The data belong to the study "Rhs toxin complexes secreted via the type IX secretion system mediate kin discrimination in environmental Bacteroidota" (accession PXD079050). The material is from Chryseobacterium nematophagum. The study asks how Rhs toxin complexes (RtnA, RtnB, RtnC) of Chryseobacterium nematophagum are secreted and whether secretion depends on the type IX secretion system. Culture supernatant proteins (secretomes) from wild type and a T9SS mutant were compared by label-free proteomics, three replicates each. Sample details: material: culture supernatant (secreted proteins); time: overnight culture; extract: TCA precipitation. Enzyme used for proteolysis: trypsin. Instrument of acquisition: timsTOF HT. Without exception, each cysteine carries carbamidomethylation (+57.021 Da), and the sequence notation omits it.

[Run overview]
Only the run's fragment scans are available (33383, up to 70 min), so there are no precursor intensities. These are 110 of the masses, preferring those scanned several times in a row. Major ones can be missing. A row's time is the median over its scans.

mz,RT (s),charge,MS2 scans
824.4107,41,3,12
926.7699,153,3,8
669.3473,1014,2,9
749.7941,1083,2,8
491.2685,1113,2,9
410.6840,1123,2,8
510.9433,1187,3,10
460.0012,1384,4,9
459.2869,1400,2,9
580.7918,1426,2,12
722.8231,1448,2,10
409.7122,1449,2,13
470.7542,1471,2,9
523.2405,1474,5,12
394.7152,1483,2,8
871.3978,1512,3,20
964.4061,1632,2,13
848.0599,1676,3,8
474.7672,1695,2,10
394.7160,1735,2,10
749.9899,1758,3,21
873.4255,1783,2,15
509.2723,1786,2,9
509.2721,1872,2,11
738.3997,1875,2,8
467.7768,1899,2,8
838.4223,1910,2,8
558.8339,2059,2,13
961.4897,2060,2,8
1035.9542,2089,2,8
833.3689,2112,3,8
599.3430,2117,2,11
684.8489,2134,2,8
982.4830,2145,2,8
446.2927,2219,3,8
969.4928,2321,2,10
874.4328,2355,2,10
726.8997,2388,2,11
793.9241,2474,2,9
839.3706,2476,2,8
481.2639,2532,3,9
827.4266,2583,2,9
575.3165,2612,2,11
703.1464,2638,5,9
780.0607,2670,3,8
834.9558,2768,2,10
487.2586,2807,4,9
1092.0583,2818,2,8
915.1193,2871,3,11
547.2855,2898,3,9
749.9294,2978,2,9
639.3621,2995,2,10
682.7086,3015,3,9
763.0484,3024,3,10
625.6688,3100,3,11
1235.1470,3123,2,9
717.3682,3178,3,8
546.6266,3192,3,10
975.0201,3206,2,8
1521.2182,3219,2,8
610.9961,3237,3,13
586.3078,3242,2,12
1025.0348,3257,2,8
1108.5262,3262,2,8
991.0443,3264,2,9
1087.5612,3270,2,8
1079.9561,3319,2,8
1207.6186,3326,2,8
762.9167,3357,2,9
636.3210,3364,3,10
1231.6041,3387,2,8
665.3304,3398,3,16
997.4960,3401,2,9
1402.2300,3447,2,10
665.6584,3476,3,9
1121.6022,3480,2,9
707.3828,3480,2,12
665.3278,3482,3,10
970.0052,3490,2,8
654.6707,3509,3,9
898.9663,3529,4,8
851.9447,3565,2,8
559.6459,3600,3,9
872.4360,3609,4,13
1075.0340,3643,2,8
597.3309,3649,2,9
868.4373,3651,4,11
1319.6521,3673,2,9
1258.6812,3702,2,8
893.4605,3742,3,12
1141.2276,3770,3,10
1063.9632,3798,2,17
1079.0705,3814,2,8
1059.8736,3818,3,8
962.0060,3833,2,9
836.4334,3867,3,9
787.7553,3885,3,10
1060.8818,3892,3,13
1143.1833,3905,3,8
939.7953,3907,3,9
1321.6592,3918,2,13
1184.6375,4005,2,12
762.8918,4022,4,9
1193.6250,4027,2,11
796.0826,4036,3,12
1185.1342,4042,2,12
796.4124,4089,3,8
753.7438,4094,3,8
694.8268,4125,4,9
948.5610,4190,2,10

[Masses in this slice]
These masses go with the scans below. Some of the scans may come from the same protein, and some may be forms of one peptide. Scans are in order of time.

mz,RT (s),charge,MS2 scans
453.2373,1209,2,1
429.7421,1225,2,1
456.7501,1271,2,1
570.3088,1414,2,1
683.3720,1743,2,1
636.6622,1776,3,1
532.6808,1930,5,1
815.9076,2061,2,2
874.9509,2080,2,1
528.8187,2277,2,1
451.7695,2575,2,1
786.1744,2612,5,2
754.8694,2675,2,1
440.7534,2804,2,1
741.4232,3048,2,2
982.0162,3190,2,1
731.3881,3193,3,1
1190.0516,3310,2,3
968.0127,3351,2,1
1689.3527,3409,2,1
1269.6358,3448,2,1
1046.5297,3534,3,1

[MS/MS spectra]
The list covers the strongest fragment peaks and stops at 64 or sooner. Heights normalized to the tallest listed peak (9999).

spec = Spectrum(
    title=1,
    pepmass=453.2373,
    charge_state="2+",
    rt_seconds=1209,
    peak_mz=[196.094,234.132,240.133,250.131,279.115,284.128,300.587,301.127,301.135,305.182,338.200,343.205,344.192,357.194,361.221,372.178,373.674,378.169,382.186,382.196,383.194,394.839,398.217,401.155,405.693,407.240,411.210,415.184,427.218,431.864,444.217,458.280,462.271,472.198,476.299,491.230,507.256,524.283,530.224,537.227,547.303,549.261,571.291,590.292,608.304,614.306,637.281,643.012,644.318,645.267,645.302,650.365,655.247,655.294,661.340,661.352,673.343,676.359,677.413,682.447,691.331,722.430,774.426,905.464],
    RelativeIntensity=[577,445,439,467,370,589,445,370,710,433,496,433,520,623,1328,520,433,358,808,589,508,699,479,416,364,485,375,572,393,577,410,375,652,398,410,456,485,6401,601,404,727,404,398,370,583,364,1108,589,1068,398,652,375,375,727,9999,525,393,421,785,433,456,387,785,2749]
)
Interpreted peaks: [(361.221, "y(3)"), (524.283, "y(4)"), (661.340, "y(5)"), (774.426, "y(6)"), (382.186, "b(3)"), (644.318, "b(5)"), (343.205, "y(3)-H2O"), (344.192, "y(3)-NH3"), (507.256, "y(4)-NH3"), (905.464, "precursor"), (301.127, "int(HY)")]
Candidates:
1. MIHYVSR (0.98)
Protein: DNA ligase (ligA, A0A3M7LBL1)

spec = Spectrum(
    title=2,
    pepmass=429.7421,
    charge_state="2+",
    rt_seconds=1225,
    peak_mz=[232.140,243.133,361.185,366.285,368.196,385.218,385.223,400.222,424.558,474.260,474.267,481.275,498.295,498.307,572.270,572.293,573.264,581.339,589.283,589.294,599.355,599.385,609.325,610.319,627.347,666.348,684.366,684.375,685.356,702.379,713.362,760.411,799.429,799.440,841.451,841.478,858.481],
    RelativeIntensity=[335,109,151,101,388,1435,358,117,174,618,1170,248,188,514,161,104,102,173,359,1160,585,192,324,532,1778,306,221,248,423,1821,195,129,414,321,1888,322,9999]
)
Interpreted peaks: [(232.140, "y(2)"), (361.185, "y(3)"), (474.267, "y(4)"), (589.294, "y(5)"), (702.379, "y(6)"), (385.218, "b(3)"), (498.307, "b(4)"), (627.347, "b(5)"), (684.366, "b(6)"), (572.270, "y(5)-NH3"), (685.356, "y(6)-NH3"), (368.196, "b(3)-NH3"), (481.275, "b(4)-NH3"), (610.319, "b(5)-NH3"), (666.348, "b(6)-H2O"), (599.355, "a(5)"), (858.481, "precursor")]
Candidates:
1. RIDIEGR (0.99)
Protein: OmpA family protein (D1632_16270, A0A3M7L7G0)

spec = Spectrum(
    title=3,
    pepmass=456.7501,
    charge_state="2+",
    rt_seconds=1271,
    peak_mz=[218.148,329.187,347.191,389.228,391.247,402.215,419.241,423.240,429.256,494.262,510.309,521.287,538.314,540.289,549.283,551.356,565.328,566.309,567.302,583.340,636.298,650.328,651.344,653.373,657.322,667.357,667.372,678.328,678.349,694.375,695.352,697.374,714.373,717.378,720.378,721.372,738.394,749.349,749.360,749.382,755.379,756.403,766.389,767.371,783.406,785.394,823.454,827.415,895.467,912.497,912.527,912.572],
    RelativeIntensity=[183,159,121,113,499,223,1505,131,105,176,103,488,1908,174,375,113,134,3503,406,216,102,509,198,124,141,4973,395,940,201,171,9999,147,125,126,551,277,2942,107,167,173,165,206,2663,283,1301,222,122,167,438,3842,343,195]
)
Interpreted peaks: [(218.148, "y(2)"), (347.191, "y(3)"), (494.262, "y(4)"), (657.322, "y(5)"), (756.403, "y(6)"), (419.241, "b(3)"), (566.309, "b(4)"), (695.352, "b(5)"), (766.389, "b(6)"), (329.187, "y(3)-H2O"), (402.215, "b(3)-NH3"), (549.283, "b(4)-NH3"), (678.328, "b(5)-NH3"), (749.360, "b(6)-NH3"), (391.247, "a(3)"), (538.314, "a(4)"), (667.357, "a(5)"), (738.394, "a(6)"), (912.497, "precursor")]
Candidates:
1. RVYFEAK (0.99)
Protein: OmpA family protein (D1632_16270, A0A3M7L7G0)

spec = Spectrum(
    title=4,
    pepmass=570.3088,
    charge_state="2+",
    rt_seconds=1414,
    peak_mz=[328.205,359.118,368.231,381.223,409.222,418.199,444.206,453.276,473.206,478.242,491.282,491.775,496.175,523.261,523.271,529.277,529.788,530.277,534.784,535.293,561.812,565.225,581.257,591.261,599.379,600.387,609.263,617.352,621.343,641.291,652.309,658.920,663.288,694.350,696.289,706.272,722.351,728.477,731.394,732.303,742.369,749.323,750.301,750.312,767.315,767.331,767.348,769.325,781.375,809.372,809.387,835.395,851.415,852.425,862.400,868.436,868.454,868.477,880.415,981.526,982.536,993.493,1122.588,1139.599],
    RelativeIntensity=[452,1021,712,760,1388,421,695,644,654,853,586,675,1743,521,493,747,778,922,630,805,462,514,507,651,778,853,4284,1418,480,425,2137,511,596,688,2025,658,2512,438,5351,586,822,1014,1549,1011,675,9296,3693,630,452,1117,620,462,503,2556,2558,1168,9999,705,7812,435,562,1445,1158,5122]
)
Interpreted peaks: [(617.352, "y(5)"), (731.394, "y(6)"), (868.454, "y(7)"), (981.526, "y(8)"), (534.784, "y(9)++"), (409.222, "b(4)"), (523.261, "b(5)"), (652.309, "b(6)"), (767.331, "b(7)"), (880.415, "b(8)"), (993.493, "b(9)"), (851.415, "y(7)-NH3"), (749.323, "b(7)-H2O"), (750.301, "b(7)-NH3"), (862.400, "b(8)-H2O"), (381.223, "a(4)"), (852.425, "a(8)"), (1139.599, "precursor"), (359.118, "int(NED)"), (496.175, "int(HNED)")]
Candidates:
1. ASLHNEDIIK (0.99)
Protein: DNA ligase (ligA, A0A3M7LBL1)

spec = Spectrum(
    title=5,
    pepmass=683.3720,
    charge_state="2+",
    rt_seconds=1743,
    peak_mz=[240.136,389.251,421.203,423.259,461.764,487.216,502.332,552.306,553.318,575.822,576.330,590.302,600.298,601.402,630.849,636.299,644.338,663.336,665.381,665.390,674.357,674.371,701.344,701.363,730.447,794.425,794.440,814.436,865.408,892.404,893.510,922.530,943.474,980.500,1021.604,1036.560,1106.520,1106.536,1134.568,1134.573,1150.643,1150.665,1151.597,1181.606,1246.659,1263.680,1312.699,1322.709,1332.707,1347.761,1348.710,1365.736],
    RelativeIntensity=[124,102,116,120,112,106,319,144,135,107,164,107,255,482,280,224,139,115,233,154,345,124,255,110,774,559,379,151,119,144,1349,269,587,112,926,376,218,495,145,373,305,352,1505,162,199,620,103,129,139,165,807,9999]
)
Interpreted peaks: [(423.259, "y(3)"), (552.306, "y(4)"), (665.390, "y(5)"), (794.425, "y(6)"), (922.530, "y(7)"), (461.764, "y(7)++"), (1036.560, "y(8)"), (1151.597, "y(9)"), (701.344, "b(6)"), (814.436, "b(7)"), (943.474, "b(8)"), (1106.536, "b(9)"), (1134.568, "y(9)-NH3"), (1246.659, "y(10)-H2O"), (674.357, "precursor-H2O++"), (1365.736, "precursor"), (487.216, "int(DNKE)")]
Candidates:
1. TLDNKEIEYIK (0.99)
Protein: DNA ligase (ligA, A0A3M7LBL1)

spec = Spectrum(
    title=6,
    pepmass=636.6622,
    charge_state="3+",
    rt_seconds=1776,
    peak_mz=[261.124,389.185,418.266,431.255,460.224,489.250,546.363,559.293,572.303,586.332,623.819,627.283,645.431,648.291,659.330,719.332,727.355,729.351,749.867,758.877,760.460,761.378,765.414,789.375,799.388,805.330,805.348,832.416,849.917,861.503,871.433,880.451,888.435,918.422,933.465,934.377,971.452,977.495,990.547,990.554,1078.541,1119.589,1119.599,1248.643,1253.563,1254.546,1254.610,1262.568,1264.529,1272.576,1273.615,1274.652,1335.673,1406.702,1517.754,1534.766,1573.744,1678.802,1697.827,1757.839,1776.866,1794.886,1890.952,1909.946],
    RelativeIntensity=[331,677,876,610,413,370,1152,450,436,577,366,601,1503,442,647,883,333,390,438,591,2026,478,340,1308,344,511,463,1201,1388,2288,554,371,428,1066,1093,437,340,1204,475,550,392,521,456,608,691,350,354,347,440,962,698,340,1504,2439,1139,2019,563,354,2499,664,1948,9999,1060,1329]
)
Interpreted peaks: [(418.266, "y(4)"), (546.363, "y(5)"), (645.431, "y(6)"), (760.460, "y(7)"), (861.503, "y(8)"), (431.255, "y(8)++"), (990.547, "y(9)"), (1119.589, "y(10)"), (1248.643, "y(11)"), (1335.673, "y(12)"), (1406.702, "y(13)"), (1534.766, "y(14)"), (1697.827, "y(15)"), (1794.886, "y(16)"), (789.375, "b(7)"), (918.422, "b(8)"), (659.330, "y(12)-H2O++"), (1517.754, "y(14)-NH3"), (758.877, "y(14)-H2O++"), (1776.866, "y(16)-H2O"), (1573.744, "b(14)-H2O"), (261.124, "int(PY)"), (389.185, "int(PYQ)")]
Candidates:
1. IPYQASEEETDVKTLGK (0.99)
Protein: Diaminopimelate decarboxylase (lysA, A0A3M7TKQ9)

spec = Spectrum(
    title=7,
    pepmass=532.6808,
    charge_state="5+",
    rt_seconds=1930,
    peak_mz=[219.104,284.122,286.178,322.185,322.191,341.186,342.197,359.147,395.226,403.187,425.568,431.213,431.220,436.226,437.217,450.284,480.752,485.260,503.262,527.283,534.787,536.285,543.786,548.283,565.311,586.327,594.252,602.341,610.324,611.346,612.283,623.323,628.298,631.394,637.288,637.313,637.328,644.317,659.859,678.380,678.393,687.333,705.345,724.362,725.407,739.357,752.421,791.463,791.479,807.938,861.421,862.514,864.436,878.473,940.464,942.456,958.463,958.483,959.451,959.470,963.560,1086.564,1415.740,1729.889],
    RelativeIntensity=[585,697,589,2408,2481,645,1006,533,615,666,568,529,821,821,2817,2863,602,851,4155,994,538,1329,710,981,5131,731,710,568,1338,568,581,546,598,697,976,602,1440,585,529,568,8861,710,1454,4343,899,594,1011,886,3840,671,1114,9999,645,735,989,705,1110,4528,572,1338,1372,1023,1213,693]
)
Interpreted peaks: -
Candidates: no reliable match
A peptide near this m/z would explain some peaks: TTALLDKFR [z=2] - y(2) 322.185, y(3) 450.284, y(4) 565.311, y(5) 678.393, y(6) 791.479, y(7) 862.514, y(8) 963.560

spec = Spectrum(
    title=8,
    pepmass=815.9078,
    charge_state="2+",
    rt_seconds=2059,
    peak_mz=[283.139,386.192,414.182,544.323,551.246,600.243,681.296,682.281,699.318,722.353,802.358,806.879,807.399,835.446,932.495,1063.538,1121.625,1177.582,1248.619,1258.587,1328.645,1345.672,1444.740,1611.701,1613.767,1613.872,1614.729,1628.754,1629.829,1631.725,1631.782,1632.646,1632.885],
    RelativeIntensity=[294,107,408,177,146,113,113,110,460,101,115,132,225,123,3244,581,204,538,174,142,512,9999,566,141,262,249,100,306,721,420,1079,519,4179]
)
Interpreted peaks: [(544.323, "y(5)"), (835.446, "y(7)"), (932.495, "y(8)"), (1063.538, "y(9)"), (1177.582, "y(10)"), (1248.619, "y(11)"), (1345.672, "y(12)"), (1444.740, "y(13)"), (699.318, "b(7)"), (1328.645, "y(12)-NH3"), (551.246, "b(6)-NH3"), (807.399, "precursor-NH3++"), (283.139, "int(PAN)"), (414.182, "int(PANM)")]
Candidates:
1. DAVPANMPYQQVAAR (0.99)
Protein: OmpA family protein (D1632_16270, A0A3M7L7G0)

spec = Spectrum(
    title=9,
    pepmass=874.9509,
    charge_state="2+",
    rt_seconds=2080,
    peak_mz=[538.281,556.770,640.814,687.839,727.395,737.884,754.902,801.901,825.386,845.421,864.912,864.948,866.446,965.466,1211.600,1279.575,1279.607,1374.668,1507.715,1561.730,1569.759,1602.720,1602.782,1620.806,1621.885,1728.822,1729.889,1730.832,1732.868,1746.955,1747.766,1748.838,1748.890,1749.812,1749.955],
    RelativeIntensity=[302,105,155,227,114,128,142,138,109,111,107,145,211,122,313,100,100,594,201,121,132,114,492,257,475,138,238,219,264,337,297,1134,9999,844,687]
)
Interpreted peaks: [(538.281, "y(4)"), (1279.607, "y(10)"), (1507.715, "y(12)"), (1620.806, "y(13)"), (965.466, "b(8)"), (556.770, "b(9)++"), (1211.600, "b(10)"), (1374.668, "b(11)"), (687.839, "b(11)++"), (1602.782, "b(13)"), (801.901, "b(13)++"), (866.446, "precursor-NH3++"), (1748.890, "precursor")]
Candidates:
1. KLDLHENDFVYVEK (0.99)
Protein: DNA ligase (ligA, A0A3M7LBL1)

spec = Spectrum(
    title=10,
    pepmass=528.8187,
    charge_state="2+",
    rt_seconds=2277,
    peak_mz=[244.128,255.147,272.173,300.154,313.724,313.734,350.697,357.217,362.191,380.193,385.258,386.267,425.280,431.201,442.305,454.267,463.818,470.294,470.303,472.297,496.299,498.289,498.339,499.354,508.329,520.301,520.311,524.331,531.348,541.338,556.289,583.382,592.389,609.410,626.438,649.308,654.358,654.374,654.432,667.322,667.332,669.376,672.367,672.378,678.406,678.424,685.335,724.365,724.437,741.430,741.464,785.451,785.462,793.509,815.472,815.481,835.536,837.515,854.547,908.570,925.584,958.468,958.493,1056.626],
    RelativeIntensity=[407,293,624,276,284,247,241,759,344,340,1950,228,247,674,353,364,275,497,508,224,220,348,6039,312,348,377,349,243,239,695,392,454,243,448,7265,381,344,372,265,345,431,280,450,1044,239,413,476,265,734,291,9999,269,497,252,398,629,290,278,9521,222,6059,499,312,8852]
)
Interpreted peaks: [(272.173, "y(2)"), (385.258, "y(3)"), (498.339, "y(4)"), (626.438, "y(5)"), (313.724, "y(5)++"), (741.464, "y(6)"), (854.547, "y(7)"), (925.584, "y(8)"), (431.201, "b(4)"), (672.378, "b(6)"), (785.462, "b(7)"), (255.147, "y(2)-NH3"), (609.410, "y(5)-NH3"), (724.437, "y(6)-NH3"), (837.515, "y(7)-NH3"), (520.301, "precursor-NH3++"), (1056.626, "precursor"), (244.128, "int(DK)"), (300.154, "int(ALD)"), (357.217, "int(LDK)")]
Candidates:
1. MALDKILPR (0.99)
Protein: 5'-nucleotidase SurE (surE, A0A3M7LDH8)

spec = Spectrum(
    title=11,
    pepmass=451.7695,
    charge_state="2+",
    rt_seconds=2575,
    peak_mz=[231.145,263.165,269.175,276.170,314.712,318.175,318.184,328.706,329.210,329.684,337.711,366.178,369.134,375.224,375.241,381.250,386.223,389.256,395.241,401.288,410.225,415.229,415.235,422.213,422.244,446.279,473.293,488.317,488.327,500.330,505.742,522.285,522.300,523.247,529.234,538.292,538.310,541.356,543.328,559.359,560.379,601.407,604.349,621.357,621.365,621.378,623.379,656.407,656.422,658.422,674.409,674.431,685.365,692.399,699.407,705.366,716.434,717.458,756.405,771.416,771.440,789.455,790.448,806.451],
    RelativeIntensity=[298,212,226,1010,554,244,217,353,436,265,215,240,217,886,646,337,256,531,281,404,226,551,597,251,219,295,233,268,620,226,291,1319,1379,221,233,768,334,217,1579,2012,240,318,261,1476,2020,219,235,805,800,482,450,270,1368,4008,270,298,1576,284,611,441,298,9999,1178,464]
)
Interpreted peaks: -
Candidates: none found

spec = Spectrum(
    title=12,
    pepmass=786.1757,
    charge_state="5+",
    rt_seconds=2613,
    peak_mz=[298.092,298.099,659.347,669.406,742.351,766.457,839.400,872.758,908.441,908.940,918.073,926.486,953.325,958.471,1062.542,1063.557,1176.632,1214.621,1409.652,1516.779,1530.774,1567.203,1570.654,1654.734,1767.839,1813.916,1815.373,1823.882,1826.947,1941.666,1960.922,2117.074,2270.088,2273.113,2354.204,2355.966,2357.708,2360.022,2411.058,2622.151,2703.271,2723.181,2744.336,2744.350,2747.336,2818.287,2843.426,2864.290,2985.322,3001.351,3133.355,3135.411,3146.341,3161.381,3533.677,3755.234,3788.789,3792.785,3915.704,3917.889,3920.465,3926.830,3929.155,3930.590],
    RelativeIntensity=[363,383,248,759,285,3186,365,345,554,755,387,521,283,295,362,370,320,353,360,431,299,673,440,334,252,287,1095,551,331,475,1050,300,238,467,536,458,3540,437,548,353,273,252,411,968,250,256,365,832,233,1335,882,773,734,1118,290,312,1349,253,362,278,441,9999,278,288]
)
Interpreted peaks: [(669.406, "y(6)"), (766.457, "y(7)"), (926.486, "y(8)"), (1063.557, "y(9)"), (1176.632, "y(10)"), (1516.779, "y(13)"), (1823.882, "y(15)"), (1960.922, "y(16)"), (2273.113, "y(19)"), (872.758, "y(22)+++"), (2744.336, "y(23)"), (2843.426, "y(24)"), (1815.373, "y(31)++"), (298.099, "b(2)"), (1654.734, "b(14)"), (2411.058, "b(20)"), (2622.151, "b(22)"), (2864.290, "b(24)"), (3001.351, "b(25)"), (3161.381, "b(26)"), (953.325, "b(8)-H2O"), (3926.830, "precursor")]
Candidates:
1. HCPECGTELVKVEDQAIHFCPNELHCPPQVIGR (0.90)
Protein: DNA ligase (ligA, A0A3M7LBL1)

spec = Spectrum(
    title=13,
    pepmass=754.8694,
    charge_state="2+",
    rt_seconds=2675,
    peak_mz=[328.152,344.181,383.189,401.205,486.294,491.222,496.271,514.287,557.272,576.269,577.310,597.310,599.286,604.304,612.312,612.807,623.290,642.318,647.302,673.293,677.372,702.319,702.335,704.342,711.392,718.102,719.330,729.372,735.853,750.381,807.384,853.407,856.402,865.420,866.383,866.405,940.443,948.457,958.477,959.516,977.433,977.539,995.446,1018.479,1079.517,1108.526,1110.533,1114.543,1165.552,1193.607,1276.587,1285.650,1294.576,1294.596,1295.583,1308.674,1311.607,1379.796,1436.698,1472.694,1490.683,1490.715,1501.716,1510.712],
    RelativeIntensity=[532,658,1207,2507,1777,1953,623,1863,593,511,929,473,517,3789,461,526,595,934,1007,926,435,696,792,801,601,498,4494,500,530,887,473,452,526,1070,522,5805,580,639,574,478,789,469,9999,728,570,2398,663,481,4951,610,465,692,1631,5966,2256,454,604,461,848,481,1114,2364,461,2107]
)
Interpreted peaks: [(491.222, "y(4)"), (604.304, "y(5)"), (719.330, "y(6)"), (866.405, "y(7)"), (995.446, "y(8)"), (1108.526, "y(9)"), (1165.552, "y(10)"), (1294.596, "y(11)"), (704.342, "y(12)++"), (344.181, "b(3)"), (401.205, "b(4)"), (514.287, "b(5)"), (977.433, "y(8)-H2O"), (1276.587, "y(11)-H2O"), (383.189, "b(4)-H2O"), (496.271, "b(5)-H2O"), (1114.543, "b(10)-H2O"), (486.294, "a(5)")]
Candidates:
1. TLEGIEFDLNSDR (0.99)
Protein: OmpA family protein (D1632_16270, A0A3M7L7G0)

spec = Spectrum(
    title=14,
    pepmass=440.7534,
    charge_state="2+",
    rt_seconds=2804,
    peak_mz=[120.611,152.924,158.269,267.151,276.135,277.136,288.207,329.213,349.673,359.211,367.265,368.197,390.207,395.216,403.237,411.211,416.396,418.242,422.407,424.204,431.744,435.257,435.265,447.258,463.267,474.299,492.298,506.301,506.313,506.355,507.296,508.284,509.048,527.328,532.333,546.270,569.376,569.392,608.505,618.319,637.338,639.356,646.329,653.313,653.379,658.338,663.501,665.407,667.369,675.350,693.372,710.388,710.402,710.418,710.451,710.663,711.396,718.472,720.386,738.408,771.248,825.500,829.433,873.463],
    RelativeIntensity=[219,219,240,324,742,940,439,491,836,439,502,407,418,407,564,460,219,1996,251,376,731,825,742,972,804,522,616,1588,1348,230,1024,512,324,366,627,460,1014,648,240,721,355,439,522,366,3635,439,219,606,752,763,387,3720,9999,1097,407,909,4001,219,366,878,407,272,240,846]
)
Interpreted peaks: [(288.207, "y(2)"), (435.265, "y(3)"), (506.313, "y(4)"), (653.379, "y(5)"), (710.402, "y(6)"), (418.242, "y(3)-NH3"), (693.372, "y(6)-NH3"), (431.744, "precursor-H2O++"), (276.135, "int(GFA)")]
Candidates:
1. GIGFAFIR (0.90)
Protein: cysteine desulfurase (D1632_14565, A0A3M7L9Z3)

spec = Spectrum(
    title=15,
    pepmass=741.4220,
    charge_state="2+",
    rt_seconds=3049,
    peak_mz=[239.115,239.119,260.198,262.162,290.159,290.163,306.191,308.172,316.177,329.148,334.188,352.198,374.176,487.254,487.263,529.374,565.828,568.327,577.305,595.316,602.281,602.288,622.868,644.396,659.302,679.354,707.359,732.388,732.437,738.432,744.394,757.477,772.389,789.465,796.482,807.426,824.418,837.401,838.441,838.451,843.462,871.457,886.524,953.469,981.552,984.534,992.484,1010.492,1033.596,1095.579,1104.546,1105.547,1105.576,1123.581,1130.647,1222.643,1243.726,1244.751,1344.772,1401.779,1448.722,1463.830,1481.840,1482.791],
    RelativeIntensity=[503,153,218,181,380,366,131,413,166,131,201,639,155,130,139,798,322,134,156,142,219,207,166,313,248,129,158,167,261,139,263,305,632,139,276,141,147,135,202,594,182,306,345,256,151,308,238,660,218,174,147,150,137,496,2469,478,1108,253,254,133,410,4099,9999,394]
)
Interpreted peaks: [(260.198, "y(2)"), (529.374, "y(5)"), (644.396, "y(6)"), (757.477, "y(7)"), (886.524, "y(8)"), (1033.596, "y(9)"), (1130.647, "y(10)"), (565.828, "y(10)++"), (1243.726, "y(11)"), (1344.772, "y(12)"), (239.115, "b(2)"), (352.198, "b(3)"), (838.441, "b(7)"), (953.469, "b(8)"), (1010.492, "b(9)"), (1123.581, "b(10)"), (1222.643, "b(11)"), (334.188, "b(3)-H2O"), (707.359, "b(6)-H2O"), (992.484, "b(9)-H2O"), (1105.576, "b(10)-H2O"), (1095.579, "a(10)"), (1481.840, "precursor"), (487.254, "int(LPFE)"), (602.281, "int(PFEID)"), (659.302, "int(PFEIDG)")]
Candidates:
1. HTLPFEIDGIVLK (0.99)
Protein: DNA ligase (ligA, A0A3M7LBL1)

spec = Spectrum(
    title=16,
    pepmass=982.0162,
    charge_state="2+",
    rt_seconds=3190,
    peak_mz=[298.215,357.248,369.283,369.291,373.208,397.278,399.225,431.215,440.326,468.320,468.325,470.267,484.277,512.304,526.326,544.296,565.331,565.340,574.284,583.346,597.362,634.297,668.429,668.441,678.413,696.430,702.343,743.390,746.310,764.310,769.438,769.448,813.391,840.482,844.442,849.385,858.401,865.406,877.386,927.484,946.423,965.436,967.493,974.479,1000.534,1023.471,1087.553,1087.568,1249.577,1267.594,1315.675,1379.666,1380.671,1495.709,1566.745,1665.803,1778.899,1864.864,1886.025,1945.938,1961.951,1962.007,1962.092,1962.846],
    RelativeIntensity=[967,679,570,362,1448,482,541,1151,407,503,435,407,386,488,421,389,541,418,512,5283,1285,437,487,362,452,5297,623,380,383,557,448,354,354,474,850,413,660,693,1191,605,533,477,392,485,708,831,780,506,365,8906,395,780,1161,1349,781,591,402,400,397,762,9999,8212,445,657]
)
Interpreted peaks: [(373.208, "y(3)"), (574.284, "y(5)"), (702.343, "y(6)"), (865.406, "y(7)"), (1023.471, "y(9)"), (1267.594, "y(11)"), (634.297, "y(11)++"), (1380.671, "y(12)"), (1495.709, "y(13)"), (1566.745, "y(14)"), (1665.803, "y(15)"), (1778.899, "y(16)"), (298.215, "b(3)"), (397.278, "b(4)"), (468.320, "b(5)"), (583.346, "b(6)"), (696.430, "b(7)"), (1249.577, "y(11)-H2O"), (565.331, "b(6)-H2O"), (678.413, "b(7)-H2O"), (440.326, "a(5)"), (399.225, "int(IVAD)")]
Candidates:
1. ALIVADLPFGTYQSNPEK (0.99)
Protein: 3-methyl-2-oxobutanoate hydroxymethyltransferase (panB, A0A3M7TED0)

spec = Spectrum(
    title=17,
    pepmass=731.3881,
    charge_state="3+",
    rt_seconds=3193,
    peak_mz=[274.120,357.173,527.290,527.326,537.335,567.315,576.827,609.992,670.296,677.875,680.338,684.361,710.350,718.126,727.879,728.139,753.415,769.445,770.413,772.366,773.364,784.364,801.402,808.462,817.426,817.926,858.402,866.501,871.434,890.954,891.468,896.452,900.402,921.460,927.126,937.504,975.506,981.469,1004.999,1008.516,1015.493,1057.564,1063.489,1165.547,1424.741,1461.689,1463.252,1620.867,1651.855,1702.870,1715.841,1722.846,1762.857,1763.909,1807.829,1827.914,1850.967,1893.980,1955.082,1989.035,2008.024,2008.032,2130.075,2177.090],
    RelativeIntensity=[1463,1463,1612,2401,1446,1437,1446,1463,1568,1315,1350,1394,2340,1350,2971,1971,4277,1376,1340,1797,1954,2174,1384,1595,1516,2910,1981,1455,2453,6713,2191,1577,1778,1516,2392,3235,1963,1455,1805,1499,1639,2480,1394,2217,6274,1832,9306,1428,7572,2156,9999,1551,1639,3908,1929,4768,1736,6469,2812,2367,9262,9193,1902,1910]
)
Interpreted peaks: [(567.315, "y(4)"), (808.462, "y(6)"), (937.504, "y(7)"), (684.361, "y(11)++"), (1424.741, "y(12)"), (1651.855, "y(14)"), (890.954, "y(15)++"), (1893.980, "y(16)"), (2008.024, "y(17)"), (817.426, "y(14)-H2O++"), (817.926, "y(14)-NH3++")]
Candidates:
1. ALNIENLGSETIEQLYKEK (0.99)
Protein: DNA ligase (ligA, A0A3M7LBL1)

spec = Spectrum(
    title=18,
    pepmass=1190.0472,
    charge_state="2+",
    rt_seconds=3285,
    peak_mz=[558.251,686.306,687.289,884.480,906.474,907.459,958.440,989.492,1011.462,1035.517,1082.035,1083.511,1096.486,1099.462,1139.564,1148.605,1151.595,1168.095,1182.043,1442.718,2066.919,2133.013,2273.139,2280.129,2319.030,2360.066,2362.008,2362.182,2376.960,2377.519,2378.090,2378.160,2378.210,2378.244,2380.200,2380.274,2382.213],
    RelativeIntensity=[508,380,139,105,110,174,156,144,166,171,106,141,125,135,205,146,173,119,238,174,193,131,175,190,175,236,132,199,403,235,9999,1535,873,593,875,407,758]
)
Interpreted peaks: -
Candidates: not identified
A peptide near this m/z would explain some peaks: TDAAAQQSYYMIEGFNEALQK [z=2] - b(6) 558.251, b(7) 686.306, y(8) 906.474, y(9) 1035.517, b(10) 1099.462

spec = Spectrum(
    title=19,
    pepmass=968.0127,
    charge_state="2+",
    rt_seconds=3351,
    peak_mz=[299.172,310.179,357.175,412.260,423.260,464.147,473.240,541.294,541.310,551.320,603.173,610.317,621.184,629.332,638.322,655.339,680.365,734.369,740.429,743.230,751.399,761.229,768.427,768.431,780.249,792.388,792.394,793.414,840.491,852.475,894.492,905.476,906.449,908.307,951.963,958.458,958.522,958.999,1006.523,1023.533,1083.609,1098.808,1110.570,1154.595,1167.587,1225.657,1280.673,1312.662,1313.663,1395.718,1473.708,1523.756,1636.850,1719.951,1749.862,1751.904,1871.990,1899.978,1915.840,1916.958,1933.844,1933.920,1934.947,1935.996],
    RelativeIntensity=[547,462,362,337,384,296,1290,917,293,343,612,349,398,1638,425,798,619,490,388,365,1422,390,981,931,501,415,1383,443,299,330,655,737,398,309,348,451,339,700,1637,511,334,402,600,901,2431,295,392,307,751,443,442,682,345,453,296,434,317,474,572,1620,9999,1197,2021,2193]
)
Against scan 17, this peptide measures about 257.13 Da lighter. Moved by the same mass: that scan's y(4) to 310.179 (y(2) here), y(6) to 551.320 (y(4) here), y(7) to 680.365 (y(5) here), y(12) to 1167.587 (y(10) here), y(16) to 1636.850 (y(14) here).
Interpreted peaks: [(310.179, "y(2)"), (423.260, "y(3)"), (551.320, "y(4)"), (680.365, "y(5)"), (894.492, "y(7)"), (1023.533, "y(8)"), (1110.570, "y(9)"), (1167.587, "y(10)"), (1280.673, "y(11)"), (1523.756, "y(13)"), (1636.850, "y(14)"), (299.172, "b(3)"), (412.260, "b(4)"), (541.294, "b(5)"), (655.339, "b(6)"), (768.427, "b(7)"), (1006.523, "y(8)-NH3"), (638.322, "b(6)-NH3"), (751.399, "b(7)-NH3"), (740.429, "a(7)"), (958.999, "precursor-H2O++"), (357.175, "int(NIE)")]
Candidates:
1. ALNIENLGSETIEQLYK (0.99)
Protein: DNA ligase (ligA, A0A3M7LBL1)

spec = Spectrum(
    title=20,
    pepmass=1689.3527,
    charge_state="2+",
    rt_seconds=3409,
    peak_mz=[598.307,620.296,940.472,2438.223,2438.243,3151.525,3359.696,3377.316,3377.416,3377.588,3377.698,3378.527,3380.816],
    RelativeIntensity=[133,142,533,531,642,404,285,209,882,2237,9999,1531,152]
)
Interpreted peaks: [(620.296, "y(6)"), (3151.525, "y(30)"), (3377.698, "precursor")]
Candidates:
1. ILPSNTPILNNAVNYINSSN(deam)GAYNVIGATDTR (0.20)
2. ILPSN(deam)TPILNNAVNYINSSNGAYNVIGATDTR (0.10)
3. ILPSNTPILNN(deam)AVNYINSSNGAYNVIGATDTR (0.05)
4. ILPSNTPILNNAVNYINSSNGAYN(deam)VIGATDTR (0.05)
The peaks do not settle the modification site.
Protein: OmpA family protein (D1632_16270, A0A3M7L7G0), if the peptide is right

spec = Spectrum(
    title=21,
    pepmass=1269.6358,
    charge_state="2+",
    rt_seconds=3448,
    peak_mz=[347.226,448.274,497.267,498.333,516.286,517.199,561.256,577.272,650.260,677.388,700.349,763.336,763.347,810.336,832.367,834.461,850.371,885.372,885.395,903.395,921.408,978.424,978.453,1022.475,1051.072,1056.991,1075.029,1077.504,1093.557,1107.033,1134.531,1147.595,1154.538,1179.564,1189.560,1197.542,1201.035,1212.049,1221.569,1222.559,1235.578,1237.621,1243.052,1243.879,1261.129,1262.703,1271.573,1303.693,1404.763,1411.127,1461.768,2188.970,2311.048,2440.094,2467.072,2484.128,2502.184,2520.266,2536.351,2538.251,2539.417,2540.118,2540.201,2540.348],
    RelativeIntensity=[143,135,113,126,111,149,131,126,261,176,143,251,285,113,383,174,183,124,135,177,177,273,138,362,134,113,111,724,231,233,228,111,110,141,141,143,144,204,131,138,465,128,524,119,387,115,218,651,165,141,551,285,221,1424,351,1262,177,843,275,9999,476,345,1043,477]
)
Interpreted peaks: [(347.226, "y(3)"), (448.274, "y(4)"), (834.461, "y(8)"), (1093.557, "y(10)"), (1303.693, "y(12)"), (1404.763, "y(13)"), (1461.768, "y(14)"), (650.260, "b(5)"), (763.336, "b(6)"), (850.371, "b(7)"), (921.408, "b(8)"), (978.424, "b(9)"), (1077.504, "b(10)"), (1134.531, "b(11)"), (1235.578, "b(12)"), (832.367, "b(7)-H2O"), (903.395, "b(8)-H2O"), (1261.129, "precursor-NH3++"), (2538.251, "precursor")]
Candidates:
1. FNDWSISAGVGTPLMQSADLTSIK (0.99)
Protein: OmpA family protein (D1632_16270, A0A3M7L7G0)

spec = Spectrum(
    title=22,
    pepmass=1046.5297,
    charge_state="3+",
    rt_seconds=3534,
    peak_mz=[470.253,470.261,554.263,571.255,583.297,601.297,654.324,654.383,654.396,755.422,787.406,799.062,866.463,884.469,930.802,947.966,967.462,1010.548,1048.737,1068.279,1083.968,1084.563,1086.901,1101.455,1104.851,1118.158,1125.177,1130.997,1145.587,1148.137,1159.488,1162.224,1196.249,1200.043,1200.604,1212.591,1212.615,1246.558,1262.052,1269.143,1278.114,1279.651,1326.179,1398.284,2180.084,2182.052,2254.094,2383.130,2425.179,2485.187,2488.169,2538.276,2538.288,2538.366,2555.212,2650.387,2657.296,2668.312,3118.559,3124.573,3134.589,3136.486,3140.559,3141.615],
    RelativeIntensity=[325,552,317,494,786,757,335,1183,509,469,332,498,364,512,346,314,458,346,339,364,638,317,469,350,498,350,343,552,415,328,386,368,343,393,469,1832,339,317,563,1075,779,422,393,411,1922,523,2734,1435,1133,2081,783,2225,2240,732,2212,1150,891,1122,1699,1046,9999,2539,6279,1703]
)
Interpreted peaks: [(2254.094, "y(19)"), (2383.130, "y(20)"), (2555.212, "y(22)"), (1278.114, "y(22)++"), (2668.312, "y(23)"), (470.261, "b(4)"), (654.383, "b(6)"), (755.422, "b(7)"), (884.469, "b(8)"), (866.463, "b(8)-H2O")]
Candidates:
1. DLLQIATEYGTPVYVYDAESIKTQYEK (0.60)
Protein: Diaminopimelate decarboxylase (lysA, A0A3M7TKQ9), if the peptide is right

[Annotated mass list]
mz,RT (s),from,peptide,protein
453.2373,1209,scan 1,MIHYVSR,ligA
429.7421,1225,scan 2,RIDIEGR,OmpA family protein (A0A3M7L7G0)
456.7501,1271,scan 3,RVYFEAK,OmpA family protein (A0A3M7L7G0)
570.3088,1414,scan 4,ASLHNEDIIK,ligA
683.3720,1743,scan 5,TLDNKEIEYIK,ligA
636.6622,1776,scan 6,IPYQASEEETDVKTLGK,lysA
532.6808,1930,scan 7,unlabelled,-
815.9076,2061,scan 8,DAVPANMPYQQVAAR,OmpA family protein (A0A3M7L7G0)
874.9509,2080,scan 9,KLDLHENDFVYVEK,ligA
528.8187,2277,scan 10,MALDKILPR,surE
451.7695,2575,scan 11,unlabelled,-
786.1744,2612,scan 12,HCPECGTELVKVEDQAIHFCPNELHCPPQVIGR,ligA
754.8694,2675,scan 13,TLEGIEFDLNSDR,OmpA family protein (A0A3M7L7G0)
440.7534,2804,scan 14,GIGFAFIR,cysteine desulfurase (A0A3M7L9Z3)
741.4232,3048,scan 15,HTLPFEIDGIVLK,ligA
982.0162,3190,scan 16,ALIVADLPFGTYQSNPEK,panB
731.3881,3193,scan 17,ALNIENLGSETIEQLYKEK,ligA
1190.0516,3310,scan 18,unlabelled,-
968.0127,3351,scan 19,ALNIENLGSETIEQLYK,ligA
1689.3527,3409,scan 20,ILPSNTPILNNAVNYINSSN(deam)GAYNVIGATDTR (only a guess),"OmpA family protein (A0A3M7L7G0), if the peptide is right"
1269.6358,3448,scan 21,FNDWSISAGVGTPLMQSADLTSIK,OmpA family protein (A0A3M7L7G0)
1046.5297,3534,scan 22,DLLQIATEYGTPVYVYDAESIKTQYEK (uncertain),"lysA, if the peptide is right"

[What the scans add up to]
- Scans 1, 4, 5, 9, 12, 15, 17 and 19: 8 peptides of DNA ligase (ligA, A0A3M7LBL1). These scans cover residues 274-286, 352-375, 392-442 and 444-462 of its 668 residues.
- Scans 2, 3, 8, 13 and 21: 5 peptides of OmpA family protein (D1632_16270, A0A3M7L7G0). These scans cover residues 53-76, 120-134, 216-222, 371-383 and 477-483 of its 483 residues. Scan 20 may belong here too.